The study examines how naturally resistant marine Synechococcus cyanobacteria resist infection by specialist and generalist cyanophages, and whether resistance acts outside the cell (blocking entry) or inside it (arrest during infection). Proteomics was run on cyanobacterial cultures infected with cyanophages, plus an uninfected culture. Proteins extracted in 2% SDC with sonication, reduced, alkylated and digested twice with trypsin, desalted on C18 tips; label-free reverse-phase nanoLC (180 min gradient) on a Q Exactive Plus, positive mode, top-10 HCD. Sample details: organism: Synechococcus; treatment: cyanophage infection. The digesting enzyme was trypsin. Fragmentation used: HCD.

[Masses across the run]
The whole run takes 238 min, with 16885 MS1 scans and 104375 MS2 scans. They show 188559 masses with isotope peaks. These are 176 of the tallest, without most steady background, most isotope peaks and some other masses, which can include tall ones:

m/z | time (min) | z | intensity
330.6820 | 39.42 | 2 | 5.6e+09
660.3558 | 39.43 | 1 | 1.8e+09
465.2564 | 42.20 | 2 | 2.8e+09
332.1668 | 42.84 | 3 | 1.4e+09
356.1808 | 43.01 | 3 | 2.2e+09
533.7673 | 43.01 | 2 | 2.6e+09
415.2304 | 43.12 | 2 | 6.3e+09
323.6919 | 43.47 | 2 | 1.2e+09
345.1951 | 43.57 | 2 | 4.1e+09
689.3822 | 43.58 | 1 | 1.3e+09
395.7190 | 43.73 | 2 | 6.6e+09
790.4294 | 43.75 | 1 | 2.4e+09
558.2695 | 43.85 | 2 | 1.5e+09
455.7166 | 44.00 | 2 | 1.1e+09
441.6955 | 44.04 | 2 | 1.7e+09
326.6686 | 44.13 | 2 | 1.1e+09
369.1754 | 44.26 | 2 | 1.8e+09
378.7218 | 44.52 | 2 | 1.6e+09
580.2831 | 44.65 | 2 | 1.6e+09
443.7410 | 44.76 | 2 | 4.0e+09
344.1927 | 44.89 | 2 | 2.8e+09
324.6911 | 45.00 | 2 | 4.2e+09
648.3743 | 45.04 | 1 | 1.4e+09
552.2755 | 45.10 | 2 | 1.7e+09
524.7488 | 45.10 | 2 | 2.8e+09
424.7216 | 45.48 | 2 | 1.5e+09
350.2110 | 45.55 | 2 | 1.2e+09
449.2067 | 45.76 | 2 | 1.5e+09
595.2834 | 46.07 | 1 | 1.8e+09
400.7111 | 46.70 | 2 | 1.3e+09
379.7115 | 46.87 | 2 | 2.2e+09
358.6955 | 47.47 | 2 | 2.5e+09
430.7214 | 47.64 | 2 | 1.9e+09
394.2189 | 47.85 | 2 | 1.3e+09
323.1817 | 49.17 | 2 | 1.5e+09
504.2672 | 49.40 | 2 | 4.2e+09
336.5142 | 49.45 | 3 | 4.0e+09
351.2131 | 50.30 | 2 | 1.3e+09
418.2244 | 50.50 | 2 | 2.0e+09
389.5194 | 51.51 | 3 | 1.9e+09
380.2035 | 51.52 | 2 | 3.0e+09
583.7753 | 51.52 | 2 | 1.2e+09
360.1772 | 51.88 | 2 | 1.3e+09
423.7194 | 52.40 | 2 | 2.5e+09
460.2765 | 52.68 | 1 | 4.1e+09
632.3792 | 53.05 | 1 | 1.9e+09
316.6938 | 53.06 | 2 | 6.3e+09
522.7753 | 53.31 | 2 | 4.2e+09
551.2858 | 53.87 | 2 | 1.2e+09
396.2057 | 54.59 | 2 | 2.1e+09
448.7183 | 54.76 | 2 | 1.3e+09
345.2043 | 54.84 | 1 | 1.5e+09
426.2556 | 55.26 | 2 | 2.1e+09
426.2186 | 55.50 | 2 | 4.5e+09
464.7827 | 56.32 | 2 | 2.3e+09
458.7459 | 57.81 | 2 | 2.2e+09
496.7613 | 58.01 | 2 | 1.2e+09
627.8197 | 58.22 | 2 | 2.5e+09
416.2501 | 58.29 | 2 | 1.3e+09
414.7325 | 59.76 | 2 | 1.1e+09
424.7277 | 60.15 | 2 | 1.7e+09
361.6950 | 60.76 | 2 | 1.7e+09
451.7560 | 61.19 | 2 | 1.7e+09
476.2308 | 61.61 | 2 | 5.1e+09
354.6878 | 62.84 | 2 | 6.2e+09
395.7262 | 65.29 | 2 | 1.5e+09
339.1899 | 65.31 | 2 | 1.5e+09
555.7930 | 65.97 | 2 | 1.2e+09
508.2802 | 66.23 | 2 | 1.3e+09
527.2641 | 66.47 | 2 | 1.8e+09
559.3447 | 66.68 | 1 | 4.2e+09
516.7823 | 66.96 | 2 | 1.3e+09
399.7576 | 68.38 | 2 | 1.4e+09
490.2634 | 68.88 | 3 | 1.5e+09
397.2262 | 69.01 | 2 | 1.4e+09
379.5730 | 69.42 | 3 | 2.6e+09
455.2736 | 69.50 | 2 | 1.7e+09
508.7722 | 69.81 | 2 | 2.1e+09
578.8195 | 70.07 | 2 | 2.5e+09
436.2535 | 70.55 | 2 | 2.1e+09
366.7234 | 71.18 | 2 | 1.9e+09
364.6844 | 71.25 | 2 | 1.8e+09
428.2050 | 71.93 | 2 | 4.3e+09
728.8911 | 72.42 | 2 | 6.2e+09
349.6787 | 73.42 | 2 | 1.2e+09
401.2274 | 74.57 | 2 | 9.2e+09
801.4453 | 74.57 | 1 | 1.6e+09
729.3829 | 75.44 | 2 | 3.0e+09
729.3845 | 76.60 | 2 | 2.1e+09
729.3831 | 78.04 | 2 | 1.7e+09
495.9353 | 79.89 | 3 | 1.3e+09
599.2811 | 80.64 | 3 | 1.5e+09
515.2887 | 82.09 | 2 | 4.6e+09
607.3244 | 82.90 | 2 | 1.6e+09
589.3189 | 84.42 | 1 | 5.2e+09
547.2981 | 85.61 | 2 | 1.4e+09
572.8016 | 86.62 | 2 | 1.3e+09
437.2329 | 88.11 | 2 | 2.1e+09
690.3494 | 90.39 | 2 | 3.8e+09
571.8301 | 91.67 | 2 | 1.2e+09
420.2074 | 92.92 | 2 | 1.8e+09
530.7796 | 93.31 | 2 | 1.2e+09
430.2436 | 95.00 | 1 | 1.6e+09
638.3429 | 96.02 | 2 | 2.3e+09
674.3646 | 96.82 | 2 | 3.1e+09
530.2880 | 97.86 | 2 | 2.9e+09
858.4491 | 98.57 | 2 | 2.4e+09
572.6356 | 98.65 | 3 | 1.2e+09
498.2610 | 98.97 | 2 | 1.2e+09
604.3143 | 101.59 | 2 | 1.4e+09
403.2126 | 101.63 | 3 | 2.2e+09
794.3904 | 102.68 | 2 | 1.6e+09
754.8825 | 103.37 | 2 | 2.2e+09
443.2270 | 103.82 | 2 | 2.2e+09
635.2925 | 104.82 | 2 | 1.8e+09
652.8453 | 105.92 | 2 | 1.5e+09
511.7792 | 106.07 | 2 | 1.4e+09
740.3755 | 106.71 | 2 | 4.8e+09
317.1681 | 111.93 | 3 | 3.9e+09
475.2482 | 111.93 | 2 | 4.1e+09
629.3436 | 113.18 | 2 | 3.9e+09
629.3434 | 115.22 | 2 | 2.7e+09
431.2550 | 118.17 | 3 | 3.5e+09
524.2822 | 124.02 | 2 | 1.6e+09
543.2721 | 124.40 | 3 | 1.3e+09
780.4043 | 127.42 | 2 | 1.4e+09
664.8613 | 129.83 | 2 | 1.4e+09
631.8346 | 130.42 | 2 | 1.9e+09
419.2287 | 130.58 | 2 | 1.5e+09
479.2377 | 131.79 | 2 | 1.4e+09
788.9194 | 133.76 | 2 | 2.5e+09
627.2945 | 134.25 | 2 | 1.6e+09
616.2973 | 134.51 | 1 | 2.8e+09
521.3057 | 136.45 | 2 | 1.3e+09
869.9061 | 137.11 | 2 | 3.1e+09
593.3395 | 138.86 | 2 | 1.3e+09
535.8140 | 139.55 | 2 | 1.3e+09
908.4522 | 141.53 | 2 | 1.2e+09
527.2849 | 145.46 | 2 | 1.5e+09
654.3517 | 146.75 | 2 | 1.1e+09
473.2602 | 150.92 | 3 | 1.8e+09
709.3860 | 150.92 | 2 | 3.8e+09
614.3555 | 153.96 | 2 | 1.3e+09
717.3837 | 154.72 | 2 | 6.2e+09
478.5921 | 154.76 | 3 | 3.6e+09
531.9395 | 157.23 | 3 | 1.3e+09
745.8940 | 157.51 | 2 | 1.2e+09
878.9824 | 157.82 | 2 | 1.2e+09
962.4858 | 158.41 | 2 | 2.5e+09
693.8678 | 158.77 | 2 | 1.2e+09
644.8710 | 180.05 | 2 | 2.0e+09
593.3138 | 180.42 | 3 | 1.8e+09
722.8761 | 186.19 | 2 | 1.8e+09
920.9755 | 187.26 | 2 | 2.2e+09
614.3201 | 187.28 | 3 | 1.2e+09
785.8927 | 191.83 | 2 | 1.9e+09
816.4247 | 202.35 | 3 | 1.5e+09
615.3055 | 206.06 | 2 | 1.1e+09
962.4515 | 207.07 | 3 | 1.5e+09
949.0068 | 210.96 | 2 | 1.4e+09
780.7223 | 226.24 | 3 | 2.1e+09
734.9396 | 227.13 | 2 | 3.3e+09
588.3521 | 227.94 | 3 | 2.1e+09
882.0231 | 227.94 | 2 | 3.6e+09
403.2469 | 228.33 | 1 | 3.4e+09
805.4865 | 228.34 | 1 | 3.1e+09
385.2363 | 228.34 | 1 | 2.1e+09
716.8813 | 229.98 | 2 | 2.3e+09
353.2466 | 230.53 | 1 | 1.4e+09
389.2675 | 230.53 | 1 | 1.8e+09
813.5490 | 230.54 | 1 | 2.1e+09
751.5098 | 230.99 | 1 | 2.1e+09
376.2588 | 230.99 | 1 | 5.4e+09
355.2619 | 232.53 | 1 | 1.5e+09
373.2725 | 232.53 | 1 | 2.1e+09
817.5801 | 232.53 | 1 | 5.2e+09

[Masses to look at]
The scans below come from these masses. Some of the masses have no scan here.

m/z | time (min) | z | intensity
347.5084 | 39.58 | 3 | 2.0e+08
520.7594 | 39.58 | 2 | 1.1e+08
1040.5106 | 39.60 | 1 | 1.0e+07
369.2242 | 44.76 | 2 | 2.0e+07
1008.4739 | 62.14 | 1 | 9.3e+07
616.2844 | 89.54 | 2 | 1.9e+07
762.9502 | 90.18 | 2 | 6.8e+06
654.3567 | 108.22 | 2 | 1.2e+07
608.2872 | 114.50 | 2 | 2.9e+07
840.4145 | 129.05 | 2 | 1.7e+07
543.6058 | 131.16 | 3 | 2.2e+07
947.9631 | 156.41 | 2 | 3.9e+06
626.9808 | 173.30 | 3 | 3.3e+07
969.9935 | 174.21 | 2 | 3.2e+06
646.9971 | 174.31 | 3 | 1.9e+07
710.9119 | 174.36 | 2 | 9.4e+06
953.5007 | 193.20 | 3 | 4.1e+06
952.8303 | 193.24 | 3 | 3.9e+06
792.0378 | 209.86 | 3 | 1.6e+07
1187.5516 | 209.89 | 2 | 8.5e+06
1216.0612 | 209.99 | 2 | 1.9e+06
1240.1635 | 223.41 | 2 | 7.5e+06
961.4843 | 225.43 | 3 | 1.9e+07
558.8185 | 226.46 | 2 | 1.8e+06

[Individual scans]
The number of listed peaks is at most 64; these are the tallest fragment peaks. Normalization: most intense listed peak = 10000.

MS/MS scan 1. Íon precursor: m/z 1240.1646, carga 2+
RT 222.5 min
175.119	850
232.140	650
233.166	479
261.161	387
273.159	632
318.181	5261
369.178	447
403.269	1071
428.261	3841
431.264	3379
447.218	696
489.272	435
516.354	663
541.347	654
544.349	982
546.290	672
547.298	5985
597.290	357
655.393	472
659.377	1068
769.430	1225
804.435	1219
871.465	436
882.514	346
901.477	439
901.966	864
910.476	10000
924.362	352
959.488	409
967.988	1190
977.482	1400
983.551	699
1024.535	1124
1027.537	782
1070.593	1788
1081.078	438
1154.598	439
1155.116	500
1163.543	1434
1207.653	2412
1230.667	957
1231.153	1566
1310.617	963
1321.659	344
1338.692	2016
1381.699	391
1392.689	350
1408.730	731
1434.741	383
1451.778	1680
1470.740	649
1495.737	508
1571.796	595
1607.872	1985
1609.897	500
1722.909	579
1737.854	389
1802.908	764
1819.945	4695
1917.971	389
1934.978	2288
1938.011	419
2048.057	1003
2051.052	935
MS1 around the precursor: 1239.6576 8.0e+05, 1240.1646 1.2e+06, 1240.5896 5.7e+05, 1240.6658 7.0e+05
Ions assigned: nothing assigned
Peptide call: unknown
Part of the spectrum fits: GLFIIDPDGVIMHSTINNLPVGR/2 at m/z 1239.66, with y1 175.119, y2 232.140, b3 318.181, y4 428.261, b4 431.264, y5 541.347, b5 544.349, y6 655.393, b6 659.377, y7 769.430, y8 882.514, y10 1070.593, y11 1207.653, y12 1338.692, b13 1408.730, y13 1451.778, y15 1607.872, y17 1819.945, y18 1934.978, y19 2048.057, b19 2051.052

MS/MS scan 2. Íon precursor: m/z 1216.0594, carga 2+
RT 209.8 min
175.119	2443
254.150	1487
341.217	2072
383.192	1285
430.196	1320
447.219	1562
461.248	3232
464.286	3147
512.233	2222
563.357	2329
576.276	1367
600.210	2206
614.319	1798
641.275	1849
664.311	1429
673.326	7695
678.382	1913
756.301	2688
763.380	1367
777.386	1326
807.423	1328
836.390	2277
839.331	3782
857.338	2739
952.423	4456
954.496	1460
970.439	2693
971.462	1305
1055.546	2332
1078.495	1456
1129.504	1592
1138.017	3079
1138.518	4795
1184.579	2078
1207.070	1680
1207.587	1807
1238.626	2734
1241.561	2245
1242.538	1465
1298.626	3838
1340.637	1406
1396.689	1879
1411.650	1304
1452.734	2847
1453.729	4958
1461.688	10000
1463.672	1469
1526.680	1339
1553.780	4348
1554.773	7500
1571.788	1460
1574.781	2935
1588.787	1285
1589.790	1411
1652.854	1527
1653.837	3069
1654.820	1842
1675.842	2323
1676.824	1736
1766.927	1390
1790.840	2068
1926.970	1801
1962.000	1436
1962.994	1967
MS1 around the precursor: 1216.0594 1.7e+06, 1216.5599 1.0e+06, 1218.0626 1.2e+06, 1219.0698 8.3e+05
Ions assigned:
254.150: b2
383.192: b3
464.286: y4
512.233: b4
563.357: y5
600.210: PEEED internal
641.275: b5
678.382: y6
756.301: b6
807.423: y7
839.331: b7-H2O
857.338: b7
952.423: b8-H2O
954.496: y8
970.439: b8
1055.546: y9
1129.504: y19-NH3++
1138.017: y19++
1138.518: y19++ M+1
1184.579: y10
1207.070: p-H2O++
1298.626: y11
1461.688: y12
1574.781: y13
1675.842: y14
1790.840: y15
Peptide call: (cam)-VPEEEDTIYNETFEDVGLFK
Chance of being right: 90%
Not ruled out: -

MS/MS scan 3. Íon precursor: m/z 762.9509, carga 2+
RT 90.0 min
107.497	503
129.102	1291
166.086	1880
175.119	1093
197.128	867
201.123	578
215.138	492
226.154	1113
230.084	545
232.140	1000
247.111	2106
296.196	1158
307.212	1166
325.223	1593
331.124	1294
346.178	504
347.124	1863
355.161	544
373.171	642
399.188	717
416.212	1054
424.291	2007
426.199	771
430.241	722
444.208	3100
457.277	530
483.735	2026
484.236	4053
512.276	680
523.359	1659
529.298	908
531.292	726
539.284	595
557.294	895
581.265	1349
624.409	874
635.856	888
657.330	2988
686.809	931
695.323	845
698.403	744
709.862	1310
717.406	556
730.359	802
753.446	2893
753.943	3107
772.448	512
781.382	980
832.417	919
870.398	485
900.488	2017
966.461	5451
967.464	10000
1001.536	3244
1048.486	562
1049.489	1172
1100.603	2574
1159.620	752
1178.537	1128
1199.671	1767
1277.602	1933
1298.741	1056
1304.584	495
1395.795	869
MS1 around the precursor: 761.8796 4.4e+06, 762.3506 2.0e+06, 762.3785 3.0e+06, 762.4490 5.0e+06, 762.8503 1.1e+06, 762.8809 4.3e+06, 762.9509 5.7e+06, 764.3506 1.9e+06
Ions assigned:
175.119: y1
226.154: b2
232.140: y2
296.196: PVV internal
307.212: b3-H2O
325.223: b3
424.291: b4
430.241: y4
523.359: b5
531.292: y5
624.409: b6
698.403: y14++
753.446: p-H2O++
753.943: p-H2O++ M+1
900.488: y9
1001.536: y10
1100.603: y11
1199.671: y12
1298.741: y13
1395.795: y14
Peptide call: KPVVVTGALQTPTGR as its M+1 isotope
Chance of being right: 99%
Not ruled out: -

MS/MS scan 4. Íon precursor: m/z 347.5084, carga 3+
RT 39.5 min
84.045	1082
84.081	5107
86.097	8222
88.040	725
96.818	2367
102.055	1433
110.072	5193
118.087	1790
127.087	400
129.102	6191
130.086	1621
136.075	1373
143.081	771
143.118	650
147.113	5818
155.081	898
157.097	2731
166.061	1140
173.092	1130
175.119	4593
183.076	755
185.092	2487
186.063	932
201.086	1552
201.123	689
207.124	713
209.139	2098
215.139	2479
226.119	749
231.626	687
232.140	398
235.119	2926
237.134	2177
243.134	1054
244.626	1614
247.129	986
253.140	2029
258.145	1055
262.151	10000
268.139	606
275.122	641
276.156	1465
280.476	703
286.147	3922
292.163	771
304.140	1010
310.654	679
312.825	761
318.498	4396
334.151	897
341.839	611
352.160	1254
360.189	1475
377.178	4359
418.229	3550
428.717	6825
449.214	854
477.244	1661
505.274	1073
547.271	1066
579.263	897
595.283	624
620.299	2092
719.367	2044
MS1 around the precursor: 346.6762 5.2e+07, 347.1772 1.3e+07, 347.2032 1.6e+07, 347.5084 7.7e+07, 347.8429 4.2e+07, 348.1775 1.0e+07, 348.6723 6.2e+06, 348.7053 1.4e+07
Ions assigned:
84.081: imm. K-NH3
88.040: imm. D
110.072: imm. H
157.097: a2
175.119: y1
185.092: b2
244.626: y4-NH3++
253.140: y4++
262.151: y2
286.147: y7+++
304.140: b3-H2O
310.654: y5++
318.498: y8+++
352.160: HVD internal
360.189: y6++
377.178: y3
428.717: y7++
449.214: PHVD internal
477.244: y8++
505.274: y4
620.299: y5
719.367: y6
Peptide call: SPHVDKDSR
Chance of being right: 99%
Not ruled out: -

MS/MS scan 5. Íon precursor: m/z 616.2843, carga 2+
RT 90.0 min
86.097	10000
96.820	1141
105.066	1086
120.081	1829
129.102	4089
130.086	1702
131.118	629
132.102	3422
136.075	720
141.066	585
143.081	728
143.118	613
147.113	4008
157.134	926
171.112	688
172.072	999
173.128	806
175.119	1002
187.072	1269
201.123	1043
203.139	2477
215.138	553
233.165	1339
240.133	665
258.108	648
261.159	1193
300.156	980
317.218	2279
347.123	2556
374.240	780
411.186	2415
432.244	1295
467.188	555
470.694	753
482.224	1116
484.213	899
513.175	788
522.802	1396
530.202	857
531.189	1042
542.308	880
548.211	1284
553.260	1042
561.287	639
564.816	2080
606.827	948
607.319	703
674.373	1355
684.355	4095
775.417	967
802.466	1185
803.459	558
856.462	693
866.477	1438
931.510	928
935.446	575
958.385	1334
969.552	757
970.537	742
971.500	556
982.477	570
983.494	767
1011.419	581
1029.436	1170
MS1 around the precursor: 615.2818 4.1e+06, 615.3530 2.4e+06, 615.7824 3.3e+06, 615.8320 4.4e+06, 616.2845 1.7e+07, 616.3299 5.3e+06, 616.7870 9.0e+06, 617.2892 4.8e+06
Ions assigned:
86.097: imm. L/I
132.102: y1
172.072: b2
203.139: y2
258.108: DAA internal
411.186: PPTD internal
482.224: PPTDA internal
484.213: b6-CH4SO
530.202: b6-H2O
531.189: b6-NH3
548.211: b6
553.260: PPTDAA internal
684.355: y7
958.385: b10
1011.419: b11-H2O
1029.436: b11
Peptide call: GNAGM(ox)TPPTDAAI
Chance of being right: 90%
Not ruled out: -
Apparently also in the isolation window: FLVQRPDGGIK/2 at m/z 615.35, with y1 147.113, b2 261.159, y3 317.218, y4 374.240, b7 856.462, y9 969.552

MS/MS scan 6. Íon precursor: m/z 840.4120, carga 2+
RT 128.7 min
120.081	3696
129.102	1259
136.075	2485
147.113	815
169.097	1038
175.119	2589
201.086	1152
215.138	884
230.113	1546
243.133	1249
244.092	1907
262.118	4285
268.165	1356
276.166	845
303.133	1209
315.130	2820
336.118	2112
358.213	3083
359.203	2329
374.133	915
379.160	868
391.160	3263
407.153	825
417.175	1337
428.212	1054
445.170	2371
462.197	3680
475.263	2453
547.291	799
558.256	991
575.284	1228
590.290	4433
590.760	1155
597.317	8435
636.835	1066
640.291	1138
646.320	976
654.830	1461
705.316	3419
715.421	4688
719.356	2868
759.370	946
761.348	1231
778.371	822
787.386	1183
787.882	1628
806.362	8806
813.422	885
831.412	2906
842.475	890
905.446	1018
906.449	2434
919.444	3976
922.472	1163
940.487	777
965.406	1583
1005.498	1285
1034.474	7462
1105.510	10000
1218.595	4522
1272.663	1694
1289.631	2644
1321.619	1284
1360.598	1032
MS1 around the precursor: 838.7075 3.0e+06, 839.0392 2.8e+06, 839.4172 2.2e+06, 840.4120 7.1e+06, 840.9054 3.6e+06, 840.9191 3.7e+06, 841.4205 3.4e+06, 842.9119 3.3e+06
Ions assigned:
136.075: imm. Y
175.119: y1
215.138: a2
243.133: b2
359.203: y3
597.317: y10++
646.320: y11-NH3++
654.830: y11++
715.421: y6
719.356: y12++
813.422: y7-NH3
831.412: p-H2O++
965.406: b8
1321.619: b11
Peptide call: IEEDSYLDSLRPSR
Chance of being right: 90%
Not ruled out: -

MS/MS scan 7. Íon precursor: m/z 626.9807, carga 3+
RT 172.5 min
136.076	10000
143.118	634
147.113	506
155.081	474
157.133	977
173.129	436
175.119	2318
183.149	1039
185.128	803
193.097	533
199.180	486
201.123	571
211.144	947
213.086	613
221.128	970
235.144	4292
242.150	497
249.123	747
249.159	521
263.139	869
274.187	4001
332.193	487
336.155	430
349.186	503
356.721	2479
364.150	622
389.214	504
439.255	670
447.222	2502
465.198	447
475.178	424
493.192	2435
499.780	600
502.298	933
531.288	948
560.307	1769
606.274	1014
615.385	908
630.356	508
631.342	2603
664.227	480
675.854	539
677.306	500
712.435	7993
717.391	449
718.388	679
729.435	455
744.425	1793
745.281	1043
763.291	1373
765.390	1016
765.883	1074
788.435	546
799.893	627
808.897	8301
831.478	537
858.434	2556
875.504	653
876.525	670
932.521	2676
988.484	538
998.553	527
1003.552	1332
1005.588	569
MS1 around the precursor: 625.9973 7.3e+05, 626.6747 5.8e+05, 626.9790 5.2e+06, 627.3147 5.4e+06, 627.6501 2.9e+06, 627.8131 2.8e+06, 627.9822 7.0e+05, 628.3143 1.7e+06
Ions assigned:
136.076: imm. Y
157.133: IA-CO internal
175.119: y1
183.149: PL-CO internal
185.128: IA internal
211.144: PL internal
213.086: b2-H2O
242.150: IAG internal
274.187: y2
356.721: y6++
389.214: y3
439.255: PLID internal
502.298: y4
615.385: y5
664.227: b6
712.435: y6
745.281: b7-H2O
763.291: b7
875.504: y7
932.521: y8
1003.552: y9
Peptide call: ETC(cam)ESGVIAGYPLIDVR
Chance of being right: 99%
Not ruled out: -

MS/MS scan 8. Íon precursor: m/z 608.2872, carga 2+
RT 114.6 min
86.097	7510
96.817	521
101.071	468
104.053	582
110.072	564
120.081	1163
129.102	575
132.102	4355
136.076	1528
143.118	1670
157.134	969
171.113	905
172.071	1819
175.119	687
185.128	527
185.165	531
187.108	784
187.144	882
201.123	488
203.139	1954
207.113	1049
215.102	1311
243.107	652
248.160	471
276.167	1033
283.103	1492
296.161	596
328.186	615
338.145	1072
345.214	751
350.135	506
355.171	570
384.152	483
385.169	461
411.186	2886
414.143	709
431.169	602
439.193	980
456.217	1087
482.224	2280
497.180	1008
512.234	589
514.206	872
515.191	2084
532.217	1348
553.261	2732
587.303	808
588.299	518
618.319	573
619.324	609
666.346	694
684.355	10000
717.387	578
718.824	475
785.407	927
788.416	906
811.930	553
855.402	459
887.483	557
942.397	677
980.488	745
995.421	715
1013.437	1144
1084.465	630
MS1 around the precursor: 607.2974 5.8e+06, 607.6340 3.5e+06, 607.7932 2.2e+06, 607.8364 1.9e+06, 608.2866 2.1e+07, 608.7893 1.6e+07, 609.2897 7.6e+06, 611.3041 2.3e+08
Relative to scan 5, this peptide measures about 15.99 Da lighter. The peaks in common include that scan's b2, y1, y2 and y7. Moved by the same mass: scan 5's b6 to 532.217, b10 to 942.397, b11 to 1013.437.
Ions assigned:
86.097: imm. L/I
104.053: imm. M
132.102: y1
172.071: b2
185.128: y2-H2O
203.139: y2
243.107: b3
283.103: b4-NH3
296.161: TPP internal
385.169: PTDA internal
411.186: PPTD internal
414.143: b5-NH3
431.169: b5
482.224: PPTDA internal
514.206: b6-H2O
515.191: b6-NH3
532.217: b6
553.261: PPTDAA internal
587.303: y6
666.346: y7-H2O
684.355: y7
785.407: y8
942.397: b10
995.421: b11-H2O
1013.437: b11
1084.465: b12
Peptide call: GNAGMTPPTDAAI
Chance of being right: 99%
Not ruled out: -

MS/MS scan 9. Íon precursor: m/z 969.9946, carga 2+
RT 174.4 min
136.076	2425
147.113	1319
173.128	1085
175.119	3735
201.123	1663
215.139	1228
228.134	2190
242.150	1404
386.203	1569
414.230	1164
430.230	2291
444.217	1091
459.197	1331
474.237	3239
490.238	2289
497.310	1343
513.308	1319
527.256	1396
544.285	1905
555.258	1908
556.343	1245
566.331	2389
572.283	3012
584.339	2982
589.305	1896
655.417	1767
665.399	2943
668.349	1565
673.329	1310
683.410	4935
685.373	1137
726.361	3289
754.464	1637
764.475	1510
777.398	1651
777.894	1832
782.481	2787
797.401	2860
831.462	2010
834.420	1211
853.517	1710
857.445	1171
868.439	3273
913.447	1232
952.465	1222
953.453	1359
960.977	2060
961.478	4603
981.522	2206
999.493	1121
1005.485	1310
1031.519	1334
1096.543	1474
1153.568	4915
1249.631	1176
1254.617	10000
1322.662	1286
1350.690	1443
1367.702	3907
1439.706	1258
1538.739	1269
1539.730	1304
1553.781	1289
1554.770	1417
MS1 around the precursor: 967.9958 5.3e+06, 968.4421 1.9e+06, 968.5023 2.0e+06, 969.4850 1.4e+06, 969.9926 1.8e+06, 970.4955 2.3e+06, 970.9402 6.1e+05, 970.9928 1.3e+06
Ions assigned:
173.128: a2
175.119: y1
201.123: b2
215.139: IT internal
386.203: b4
459.197: SANW internal
490.238: y4
544.285: a5
555.258: b5-NH3
572.283: b5
589.305: y5
685.373: b6
726.361: y6
777.398: y14++
777.894: y14++ M+1
797.401: y7
834.420: y15++
868.439: y8
913.447: y17++
960.977: p-H2O++
961.478: p-NH3++
981.522: y9
1096.543: y10
1153.568: y11
1254.617: y12
1350.690: b13
1367.702: y13
1553.781: y14
Peptide call: LSANWITGDIAAHVNSNR
Chance of being right: 99%
Not ruled out: -

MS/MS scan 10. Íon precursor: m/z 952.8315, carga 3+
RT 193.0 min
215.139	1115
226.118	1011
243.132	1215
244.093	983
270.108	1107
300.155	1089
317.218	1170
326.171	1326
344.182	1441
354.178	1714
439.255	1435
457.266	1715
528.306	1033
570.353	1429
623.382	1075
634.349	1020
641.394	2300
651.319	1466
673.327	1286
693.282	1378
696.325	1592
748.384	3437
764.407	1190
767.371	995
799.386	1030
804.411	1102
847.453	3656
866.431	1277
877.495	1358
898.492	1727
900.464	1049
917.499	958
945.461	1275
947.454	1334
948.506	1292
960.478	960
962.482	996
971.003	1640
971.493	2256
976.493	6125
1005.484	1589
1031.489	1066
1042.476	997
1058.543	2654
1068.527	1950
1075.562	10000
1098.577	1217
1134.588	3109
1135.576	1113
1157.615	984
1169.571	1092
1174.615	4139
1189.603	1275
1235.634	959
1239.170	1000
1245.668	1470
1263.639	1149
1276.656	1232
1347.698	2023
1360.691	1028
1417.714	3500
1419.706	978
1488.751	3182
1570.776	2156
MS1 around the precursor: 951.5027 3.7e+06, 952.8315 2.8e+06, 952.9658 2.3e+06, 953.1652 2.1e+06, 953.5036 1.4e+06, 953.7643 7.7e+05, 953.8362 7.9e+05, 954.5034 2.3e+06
Ions assigned:
215.139: a2
226.118: PQ internal
243.132: b2
244.093: AGD internal
317.218: y3
326.171: b3-H2O
344.182: b3
354.178: PQQ internal
439.255: b4-H2O
457.266: b4
570.353: b5
623.382: b6-H2O
641.394: b6
748.384: y7
847.453: y8
898.492: b9-H2O
962.482: y19-NH3++
971.003: y19++
976.493: y9
1058.543: y10-NH3
1075.562: y10
1157.615: y11-NH3
1245.668: y12
1360.691: y13
1417.714: y14
1488.751: y15
Peptide call: LETLLASSTPQQVAGDAVVEVNTTDGIK
Chance of being right: 99%
Not ruled out: -

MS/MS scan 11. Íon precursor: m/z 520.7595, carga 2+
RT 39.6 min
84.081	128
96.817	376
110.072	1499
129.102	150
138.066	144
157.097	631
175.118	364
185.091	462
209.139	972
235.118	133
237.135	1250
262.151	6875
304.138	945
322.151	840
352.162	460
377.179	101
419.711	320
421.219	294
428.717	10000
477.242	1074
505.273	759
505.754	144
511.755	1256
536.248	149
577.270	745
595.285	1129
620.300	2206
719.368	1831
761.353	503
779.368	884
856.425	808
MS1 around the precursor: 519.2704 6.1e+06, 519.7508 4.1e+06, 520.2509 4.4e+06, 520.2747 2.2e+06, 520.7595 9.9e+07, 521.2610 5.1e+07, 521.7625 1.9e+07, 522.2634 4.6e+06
Same neutral mass as scan 4, at another charge and at about the same time. Shared peaks include that scan's y1, y2, y3, y4, y5, y6, y7++ and y8++.
Ions assigned:
84.081: imm. K-NH3
110.072: imm. H
157.097: a2
175.118: y1
185.091: b2
209.139: HV-CO internal
235.118: PH internal
237.135: HV internal
262.151: y2
304.138: b3-H2O
322.151: b3
352.162: HVD internal
377.179: y3
419.711: y7-H2O++
421.219: b4
428.717: y7++
477.242: y8++
505.273: y4
511.755: p-H2O++
536.248: b5
620.300: y5
719.368: y6
761.353: b7-H2O
779.368: b7
856.425: y7
Peptide call: SPHVDKDSR
Chance of being right: 99%
Not ruled out: -

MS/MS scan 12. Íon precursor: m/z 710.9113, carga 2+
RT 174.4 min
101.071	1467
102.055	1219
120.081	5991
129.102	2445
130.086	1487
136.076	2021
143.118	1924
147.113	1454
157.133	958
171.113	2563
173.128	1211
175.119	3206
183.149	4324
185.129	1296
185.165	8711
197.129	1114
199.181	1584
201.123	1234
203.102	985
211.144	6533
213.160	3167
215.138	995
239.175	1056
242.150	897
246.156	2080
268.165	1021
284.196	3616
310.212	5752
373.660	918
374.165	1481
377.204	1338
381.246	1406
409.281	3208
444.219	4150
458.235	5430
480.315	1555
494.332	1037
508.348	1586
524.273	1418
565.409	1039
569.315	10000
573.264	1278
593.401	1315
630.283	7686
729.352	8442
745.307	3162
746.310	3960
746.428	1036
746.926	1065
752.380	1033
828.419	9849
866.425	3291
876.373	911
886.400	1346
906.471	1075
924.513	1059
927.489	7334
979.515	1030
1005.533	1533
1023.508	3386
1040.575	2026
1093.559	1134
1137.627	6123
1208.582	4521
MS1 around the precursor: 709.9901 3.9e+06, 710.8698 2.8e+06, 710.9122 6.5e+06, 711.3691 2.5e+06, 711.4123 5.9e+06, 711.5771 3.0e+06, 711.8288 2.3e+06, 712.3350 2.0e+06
Ions assigned:
102.055: imm. E
143.118: a2
171.113: b2
175.119: y1
183.149: LP-CO internal
185.165: LV-CO internal
211.144: LP internal
213.160: LV internal
268.165: GLP internal
284.196: b3
310.212: PLV internal
381.246: b4
409.281: PLVV internal
458.235: y4
494.332: b5
508.348: PLVVV internal
565.409: a6
569.315: y11++
573.264: y5
593.401: b6
630.283: y6
729.352: y7
828.419: y8
927.489: y9
1040.575: y10
1137.627: y11
Peptide call: LGLPLVVVGDGPER
Chance of being right: 99%
Not ruled out: -

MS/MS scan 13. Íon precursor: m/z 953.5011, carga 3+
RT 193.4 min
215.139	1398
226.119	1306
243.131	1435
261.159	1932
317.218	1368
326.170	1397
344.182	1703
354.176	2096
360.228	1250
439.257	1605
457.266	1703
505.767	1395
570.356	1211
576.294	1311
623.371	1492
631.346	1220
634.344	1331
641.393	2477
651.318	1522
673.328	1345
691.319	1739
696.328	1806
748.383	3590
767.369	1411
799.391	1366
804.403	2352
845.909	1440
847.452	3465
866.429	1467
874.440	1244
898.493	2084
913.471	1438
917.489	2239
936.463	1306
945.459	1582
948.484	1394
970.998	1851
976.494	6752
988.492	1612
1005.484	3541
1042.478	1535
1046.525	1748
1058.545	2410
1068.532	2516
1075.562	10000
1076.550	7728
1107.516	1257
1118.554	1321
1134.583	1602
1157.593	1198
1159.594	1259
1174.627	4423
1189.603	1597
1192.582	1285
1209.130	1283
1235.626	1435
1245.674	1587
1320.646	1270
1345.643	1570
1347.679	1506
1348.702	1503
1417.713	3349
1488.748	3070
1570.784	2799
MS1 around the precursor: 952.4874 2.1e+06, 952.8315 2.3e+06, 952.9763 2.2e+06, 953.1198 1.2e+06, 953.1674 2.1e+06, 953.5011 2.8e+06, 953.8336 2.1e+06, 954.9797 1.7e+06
Ions assigned:
215.139: a2
226.119: PQ internal
243.131: b2
317.218: y3
326.170: b3-H2O
344.182: b3
354.176: PQQ internal
439.257: b4-H2O
457.266: b4
570.356: b5
623.371: b6-H2O
634.344: y6
641.393: b6
748.383: y7
847.452: y8
898.493: b9-H2O
913.471: y18-H2O++
970.998: y19++
976.494: y9
1058.545: y10-NH3
1075.562: y10
1157.593: y11-NH3
1174.627: y11
1245.674: y12
1417.713: y14
1488.748: y15
1570.784: y16-NH3
Peptide call: LETLLASSTPQQVAGDAVVEVNTTDGIK as its M+2 isotope
Chance of being right: 99%
Not ruled out: -

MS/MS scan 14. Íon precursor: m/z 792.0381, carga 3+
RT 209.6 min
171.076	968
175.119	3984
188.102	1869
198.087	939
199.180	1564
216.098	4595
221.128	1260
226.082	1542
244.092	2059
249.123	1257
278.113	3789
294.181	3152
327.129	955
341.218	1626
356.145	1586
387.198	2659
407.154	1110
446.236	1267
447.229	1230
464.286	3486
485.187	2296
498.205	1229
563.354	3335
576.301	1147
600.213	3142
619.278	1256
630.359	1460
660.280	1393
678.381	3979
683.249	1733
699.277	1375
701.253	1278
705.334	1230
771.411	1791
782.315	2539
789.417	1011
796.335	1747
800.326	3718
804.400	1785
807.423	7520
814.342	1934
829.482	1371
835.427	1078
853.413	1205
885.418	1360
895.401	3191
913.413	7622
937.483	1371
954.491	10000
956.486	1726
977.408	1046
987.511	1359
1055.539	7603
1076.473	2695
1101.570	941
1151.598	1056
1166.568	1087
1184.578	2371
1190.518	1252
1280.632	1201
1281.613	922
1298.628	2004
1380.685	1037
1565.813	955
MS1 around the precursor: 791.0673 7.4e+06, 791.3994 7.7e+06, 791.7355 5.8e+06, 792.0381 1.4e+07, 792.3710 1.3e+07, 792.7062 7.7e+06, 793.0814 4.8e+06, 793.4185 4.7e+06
Relative to scan 2, this peptide measures about 57.01 Da lighter. The peaks in common include scan 2's y4, y5, y6, y7, y8, y9, y10 and y11. Moved by the same mass: scan 2's b6 to 699.277, b7 to 800.326, b8 to 913.413.
Ions assigned:
216.098: NE-CO internal
221.128: TF-CO internal
226.082: NE-H2O internal
244.092: NE internal
249.123: TF internal
278.113: YN internal
294.181: y2
356.145: PEE internal
407.154: YNE internal
464.286: y4
485.187: PEEE internal
563.354: y5
600.213: PEEED internal
678.381: y6
699.277: b6
782.315: b7-H2O
789.417: y7-H2O
800.326: b7
807.423: y7
885.418: a8
895.401: b8-H2O
913.413: b8
954.491: y8
1055.539: y9
1076.473: b9
1166.568: y10-H2O
1184.578: y10
1190.518: b10
1298.628: y11
Peptide call: VPEEEDTIYNETFEDVGLFK
Chance of being right: 99%
Not ruled out: -

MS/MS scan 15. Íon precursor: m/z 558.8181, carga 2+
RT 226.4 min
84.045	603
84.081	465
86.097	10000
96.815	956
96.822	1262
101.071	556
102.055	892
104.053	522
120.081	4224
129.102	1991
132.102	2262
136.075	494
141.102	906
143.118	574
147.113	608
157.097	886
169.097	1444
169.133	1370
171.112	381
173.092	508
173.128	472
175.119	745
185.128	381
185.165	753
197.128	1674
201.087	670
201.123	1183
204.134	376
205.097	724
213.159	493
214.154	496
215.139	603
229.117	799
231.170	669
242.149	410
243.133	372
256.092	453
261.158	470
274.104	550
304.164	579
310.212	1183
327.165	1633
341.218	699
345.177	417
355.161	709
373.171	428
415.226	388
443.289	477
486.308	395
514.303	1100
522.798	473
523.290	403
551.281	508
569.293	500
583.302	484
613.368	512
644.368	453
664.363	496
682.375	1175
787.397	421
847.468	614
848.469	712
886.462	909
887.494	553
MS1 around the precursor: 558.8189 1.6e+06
Ions assigned:
84.045: imm. E-H2O
86.097: imm. L/I
102.055: a1
120.081: imm. F
129.102: GV-CO internal
132.102: y1
157.097: GV internal
169.133: VP-CO internal
197.128: VP internal
205.097: FG internal
213.159: y2-H2O
231.170: y2
256.092: b3-H2O
261.158: IF internal
274.104: b3
304.164: FGV internal
310.212: PVI internal
345.177: a4
355.161: b4-H2O
373.171: b4
514.303: PVIFG internal
551.281: b6-H2O
569.293: b6
613.368: PVIFGV internal
664.363: b7-H2O
682.375: b7
886.462: b9
Peptide call: ESGVPVIFGVL
Chance of being right: 99%
Not ruled out: -

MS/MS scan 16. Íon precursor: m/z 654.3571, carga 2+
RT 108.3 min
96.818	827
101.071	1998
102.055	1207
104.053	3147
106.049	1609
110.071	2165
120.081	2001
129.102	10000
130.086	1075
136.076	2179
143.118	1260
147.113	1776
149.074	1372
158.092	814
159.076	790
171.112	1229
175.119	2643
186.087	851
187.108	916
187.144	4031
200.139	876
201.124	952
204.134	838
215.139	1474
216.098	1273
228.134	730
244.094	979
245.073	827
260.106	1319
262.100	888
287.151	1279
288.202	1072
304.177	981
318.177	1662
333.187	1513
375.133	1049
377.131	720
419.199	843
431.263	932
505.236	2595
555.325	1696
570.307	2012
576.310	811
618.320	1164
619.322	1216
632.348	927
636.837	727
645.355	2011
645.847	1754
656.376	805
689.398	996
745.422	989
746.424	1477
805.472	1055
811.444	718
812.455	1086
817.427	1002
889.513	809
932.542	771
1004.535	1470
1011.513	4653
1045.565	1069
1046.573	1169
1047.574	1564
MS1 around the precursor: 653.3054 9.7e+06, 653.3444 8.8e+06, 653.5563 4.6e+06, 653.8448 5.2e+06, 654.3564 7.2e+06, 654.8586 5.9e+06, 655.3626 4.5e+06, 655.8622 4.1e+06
Ions assigned:
120.081: imm. F
158.092: y1-NH3
175.119: y1
287.151: b2-NH3
304.177: b2
419.199: b3
576.310: y6
619.322: b5
645.355: p-H2O++
645.847: p-NH3++
689.398: y7
889.513: y9
1004.535: y10
1046.573: b10
Peptide call: FRDTVLSLGGSR
Chance of being right: 99%
Not ruled out: -

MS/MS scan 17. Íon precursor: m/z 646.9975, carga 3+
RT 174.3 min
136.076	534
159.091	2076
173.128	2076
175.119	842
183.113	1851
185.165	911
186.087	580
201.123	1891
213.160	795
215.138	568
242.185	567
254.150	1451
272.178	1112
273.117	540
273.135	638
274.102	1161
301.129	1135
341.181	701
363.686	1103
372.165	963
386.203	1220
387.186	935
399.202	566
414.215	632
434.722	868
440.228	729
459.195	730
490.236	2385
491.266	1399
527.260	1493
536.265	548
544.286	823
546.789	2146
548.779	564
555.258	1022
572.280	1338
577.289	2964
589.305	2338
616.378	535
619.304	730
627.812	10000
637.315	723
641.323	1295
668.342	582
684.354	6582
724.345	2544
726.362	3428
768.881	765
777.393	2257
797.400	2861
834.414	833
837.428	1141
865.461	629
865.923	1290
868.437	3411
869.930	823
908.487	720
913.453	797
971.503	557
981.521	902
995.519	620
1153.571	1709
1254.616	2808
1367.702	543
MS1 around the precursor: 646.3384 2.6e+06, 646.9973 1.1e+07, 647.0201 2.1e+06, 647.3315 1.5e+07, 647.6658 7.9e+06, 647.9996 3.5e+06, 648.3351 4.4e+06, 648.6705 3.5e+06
Same neutral mass as scan 9, in a different charge state and at about the same time. Recurring here: scan 9's y8, y9, y11, y12, y13, y14++, y15++ and y17++.
Ions assigned:
159.091: imm. W
173.128: a2
175.119: y1
183.113: b2-H2O
186.087: AN internal
201.123: b2
215.138: IT internal
254.150: b3-H2O
273.117: SAN internal
273.135: NW-CO internal
274.102: TGD internal
301.129: NW internal
363.686: y6++
372.165: ANW internal
386.203: b4
387.186: ITGD internal
399.202: y7++
414.215: NWI internal
434.722: y8++
459.195: SANW internal
490.236: y4
491.266: y9++
544.286: a5
548.779: y10++
555.258: b5-NH3
572.280: b5
577.289: y11++
589.305: y5
619.304: y12-NH3++
627.812: y12++
641.323: p-NH3+++
668.342: b6-NH3
684.354: y13++
726.362: y6
768.881: y14-NH3++
777.393: y14++
797.400: y7
834.414: y15++
868.437: y8
869.930: y16++
913.453: y17++
981.521: y9
1153.571: y11
1254.616: y12
1367.702: y13
Peptide call: LSANWITGDIAAHVNSNR
Chance of being right: 99%
Not ruled out: -

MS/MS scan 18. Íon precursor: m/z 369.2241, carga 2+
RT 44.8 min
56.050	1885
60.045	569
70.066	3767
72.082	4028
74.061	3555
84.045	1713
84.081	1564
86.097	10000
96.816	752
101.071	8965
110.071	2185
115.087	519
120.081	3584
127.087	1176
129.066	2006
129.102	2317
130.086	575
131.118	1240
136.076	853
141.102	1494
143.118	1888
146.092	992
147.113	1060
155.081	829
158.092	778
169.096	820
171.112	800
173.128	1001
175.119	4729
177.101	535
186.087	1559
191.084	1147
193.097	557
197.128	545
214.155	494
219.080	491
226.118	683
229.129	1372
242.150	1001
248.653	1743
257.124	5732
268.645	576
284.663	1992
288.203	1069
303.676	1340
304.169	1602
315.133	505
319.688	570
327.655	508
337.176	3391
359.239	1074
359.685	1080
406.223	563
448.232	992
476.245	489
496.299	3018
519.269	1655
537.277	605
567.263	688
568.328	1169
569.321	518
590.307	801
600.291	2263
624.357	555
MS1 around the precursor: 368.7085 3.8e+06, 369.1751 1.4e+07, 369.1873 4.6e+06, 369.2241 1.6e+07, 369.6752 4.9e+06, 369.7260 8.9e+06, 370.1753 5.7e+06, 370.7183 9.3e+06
Ions assigned: nothing assigned
Peptide call: none found

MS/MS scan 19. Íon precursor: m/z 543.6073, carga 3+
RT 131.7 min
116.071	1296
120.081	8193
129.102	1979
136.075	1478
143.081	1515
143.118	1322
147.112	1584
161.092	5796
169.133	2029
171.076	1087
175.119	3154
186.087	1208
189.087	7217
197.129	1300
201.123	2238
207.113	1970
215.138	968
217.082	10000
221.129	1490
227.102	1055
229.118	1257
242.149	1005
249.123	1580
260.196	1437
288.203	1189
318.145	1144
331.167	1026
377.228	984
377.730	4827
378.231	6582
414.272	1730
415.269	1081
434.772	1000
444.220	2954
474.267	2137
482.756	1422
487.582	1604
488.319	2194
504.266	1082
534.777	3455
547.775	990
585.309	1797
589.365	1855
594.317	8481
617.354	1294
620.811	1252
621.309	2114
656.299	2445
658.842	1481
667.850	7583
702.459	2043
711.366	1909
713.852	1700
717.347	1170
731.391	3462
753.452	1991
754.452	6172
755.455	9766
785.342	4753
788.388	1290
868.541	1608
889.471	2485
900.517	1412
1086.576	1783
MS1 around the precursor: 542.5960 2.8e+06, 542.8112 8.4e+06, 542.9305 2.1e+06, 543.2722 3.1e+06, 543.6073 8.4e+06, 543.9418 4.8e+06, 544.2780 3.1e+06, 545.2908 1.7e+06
Ions assigned:
129.102: y1-H2O
147.112: y1
260.196: y2
444.220: b4
504.266: y4
617.354: y5
656.299: b6
731.391: y6
785.342: b7
Peptide call: RGETPDELNLEDLK
Chance of being right: 90%
Not ruled out: -

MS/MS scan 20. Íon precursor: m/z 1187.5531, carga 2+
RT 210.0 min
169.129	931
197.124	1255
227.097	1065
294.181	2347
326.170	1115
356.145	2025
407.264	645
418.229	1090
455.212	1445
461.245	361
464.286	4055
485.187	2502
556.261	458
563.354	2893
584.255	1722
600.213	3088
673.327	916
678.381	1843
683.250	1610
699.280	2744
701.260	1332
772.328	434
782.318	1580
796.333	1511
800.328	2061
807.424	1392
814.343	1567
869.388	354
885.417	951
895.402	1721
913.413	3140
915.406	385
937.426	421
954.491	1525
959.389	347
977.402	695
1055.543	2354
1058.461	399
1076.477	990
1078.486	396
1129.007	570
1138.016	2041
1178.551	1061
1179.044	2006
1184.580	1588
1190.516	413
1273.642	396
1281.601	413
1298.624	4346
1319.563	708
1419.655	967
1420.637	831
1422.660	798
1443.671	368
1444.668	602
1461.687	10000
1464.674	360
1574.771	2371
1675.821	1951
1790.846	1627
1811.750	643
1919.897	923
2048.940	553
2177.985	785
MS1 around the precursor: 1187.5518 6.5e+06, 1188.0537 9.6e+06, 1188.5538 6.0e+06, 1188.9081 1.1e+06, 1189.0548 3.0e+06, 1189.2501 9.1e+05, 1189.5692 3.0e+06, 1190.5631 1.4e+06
Same neutral mass as scan 14, at another charge and at about the same time. Shared peaks include scan 14's y4, y5, y6, y7, y8, y9, y10 and y11.
Ions assigned:
294.181: y2
326.170: b3
356.145: PEE internal
407.264: y3
455.212: b4
464.286: y4
485.187: PEEE internal
556.261: a5
563.354: y5
584.255: b5
600.213: PEEED internal
678.381: y6
699.280: b6
701.260: PEEEDT internal
782.318: b7-H2O
800.328: b7
807.424: y7
885.417: a8
895.402: b8-H2O
913.413: b8
954.491: y8
1055.543: y9
1058.461: b9-H2O
1076.477: b9
1129.007: y19-H2O++
1138.016: y19++
1178.551: p-H2O++
1179.044: p-NH3++
1184.580: y10
1190.516: b10
1281.601: y11-NH3
1298.624: y11
1319.563: b11
1443.671: y12-H2O
1444.668: y12-NH3
1461.687: y12
1574.771: y13
1675.821: y14
1790.846: y15
1811.750: b15
1919.897: y16
2048.940: y17
2177.985: y18
Peptide call: VPEEEDTIYNETFEDVGLFK
Chance of being right: 99%
Not ruled out: -

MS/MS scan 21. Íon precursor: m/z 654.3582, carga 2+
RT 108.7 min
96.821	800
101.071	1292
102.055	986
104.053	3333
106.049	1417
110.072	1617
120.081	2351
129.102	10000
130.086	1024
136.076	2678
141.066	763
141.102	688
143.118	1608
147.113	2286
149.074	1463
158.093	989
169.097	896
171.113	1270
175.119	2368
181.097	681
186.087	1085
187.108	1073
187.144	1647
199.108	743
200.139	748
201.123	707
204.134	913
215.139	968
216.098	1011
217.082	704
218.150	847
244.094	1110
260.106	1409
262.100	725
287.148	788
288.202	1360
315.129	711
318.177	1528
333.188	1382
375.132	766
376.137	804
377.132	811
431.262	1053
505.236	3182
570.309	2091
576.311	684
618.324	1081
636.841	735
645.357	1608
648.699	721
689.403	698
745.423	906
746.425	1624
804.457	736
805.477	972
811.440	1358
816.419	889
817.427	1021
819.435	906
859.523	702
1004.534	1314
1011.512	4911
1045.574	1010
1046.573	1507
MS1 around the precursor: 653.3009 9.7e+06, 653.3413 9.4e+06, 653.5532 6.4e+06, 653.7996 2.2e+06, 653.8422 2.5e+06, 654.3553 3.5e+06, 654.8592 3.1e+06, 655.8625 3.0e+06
Same precursor as scan 16 and at about the same time. Recurring here: scan 16's b10, y1, y6, y7 and y10.
Ions assigned:
120.081: imm. F
158.093: y1-NH3
175.119: y1
287.148: b2-NH3
576.311: y6
645.357: p-H2O++
689.403: y7
819.435: b7
1004.534: y10
1046.573: b10
Peptide call: FRDTVLSLGGSR
Chance of being right: 90%
Not ruled out: -

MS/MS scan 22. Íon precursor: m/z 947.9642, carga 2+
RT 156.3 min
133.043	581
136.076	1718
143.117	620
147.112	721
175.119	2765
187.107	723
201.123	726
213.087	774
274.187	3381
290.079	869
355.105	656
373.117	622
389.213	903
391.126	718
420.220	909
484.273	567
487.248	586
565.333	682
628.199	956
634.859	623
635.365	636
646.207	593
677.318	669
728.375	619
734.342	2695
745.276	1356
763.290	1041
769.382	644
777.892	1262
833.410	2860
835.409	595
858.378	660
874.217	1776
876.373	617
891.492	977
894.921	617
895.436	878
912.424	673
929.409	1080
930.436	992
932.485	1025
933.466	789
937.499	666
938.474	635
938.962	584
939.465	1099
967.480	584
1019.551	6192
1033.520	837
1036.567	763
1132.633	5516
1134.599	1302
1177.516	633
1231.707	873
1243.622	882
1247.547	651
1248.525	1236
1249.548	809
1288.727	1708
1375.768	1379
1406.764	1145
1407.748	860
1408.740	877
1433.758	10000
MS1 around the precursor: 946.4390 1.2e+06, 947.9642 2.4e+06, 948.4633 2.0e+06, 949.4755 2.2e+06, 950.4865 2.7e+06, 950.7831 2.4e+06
Against scan 7, this peptide measures about 15.99 Da heavier. Shared peaks include that scan's b7, y1, y2 and y3. Moved by the same mass: that scan's y7 to 891.492, y9 to 1019.551.
Ions assigned:
133.043: imm. C(cam)
136.076: imm. Y
175.119: y1
213.087: b2-H2O
274.187: y2
290.079: C(cam)E internal
373.117: b3-H2O
389.213: y3
391.126: b3
646.207: b6-H2O
745.276: b7-H2O
763.290: b7
876.373: b8
891.492: y7
929.409: b9-H2O
938.962: p-H2O++
939.465: p-H2O++ M+1
1019.551: y9
1132.633: y10
1231.707: y11
1288.727: y12
Peptide call: ETC(cam)ESGVIAGYP(ox)LIDVR
Chance of being right: 70%
Not ruled out: -

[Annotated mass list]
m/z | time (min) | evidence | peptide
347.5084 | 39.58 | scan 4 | SPHVDKDSR
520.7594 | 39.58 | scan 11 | SPHVDKDSR
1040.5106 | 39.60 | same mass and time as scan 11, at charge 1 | SPHVDKDSR
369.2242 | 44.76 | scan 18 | unknown
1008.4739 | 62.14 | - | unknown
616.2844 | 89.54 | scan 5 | GNAGM(ox)TPPTDAAI
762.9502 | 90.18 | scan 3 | KPVVVTGALQTPTGR as its M+1 isotope
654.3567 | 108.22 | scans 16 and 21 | FRDTVLSLGGSR
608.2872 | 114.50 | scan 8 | GNAGMTPPTDAAI
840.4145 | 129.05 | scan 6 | IEEDSYLDSLRPSR
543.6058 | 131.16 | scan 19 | RGETPDELNLEDLK
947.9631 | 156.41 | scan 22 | ETC(cam)ESGVIAGYP(ox)LIDVR (uncertain)
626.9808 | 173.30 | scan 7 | ETC(cam)ESGVIAGYPLIDVR
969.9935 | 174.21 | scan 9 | LSANWITGDIAAHVNSNR
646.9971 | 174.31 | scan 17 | LSANWITGDIAAHVNSNR
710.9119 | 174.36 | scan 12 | LGLPLVVVGDGPER
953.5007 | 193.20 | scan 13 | LETLLASSTPQQVAGDAVVEVNTTDGIK as its M+2 isotope
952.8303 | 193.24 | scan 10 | LETLLASSTPQQVAGDAVVEVNTTDGIK
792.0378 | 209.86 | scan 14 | VPEEEDTIYNETFEDVGLFK
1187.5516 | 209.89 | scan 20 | VPEEEDTIYNETFEDVGLFK
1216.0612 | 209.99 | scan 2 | (cam)-VPEEEDTIYNETFEDVGLFK
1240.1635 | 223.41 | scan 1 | unknown
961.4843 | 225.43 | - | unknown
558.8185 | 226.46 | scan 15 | ESGVPVIFGVL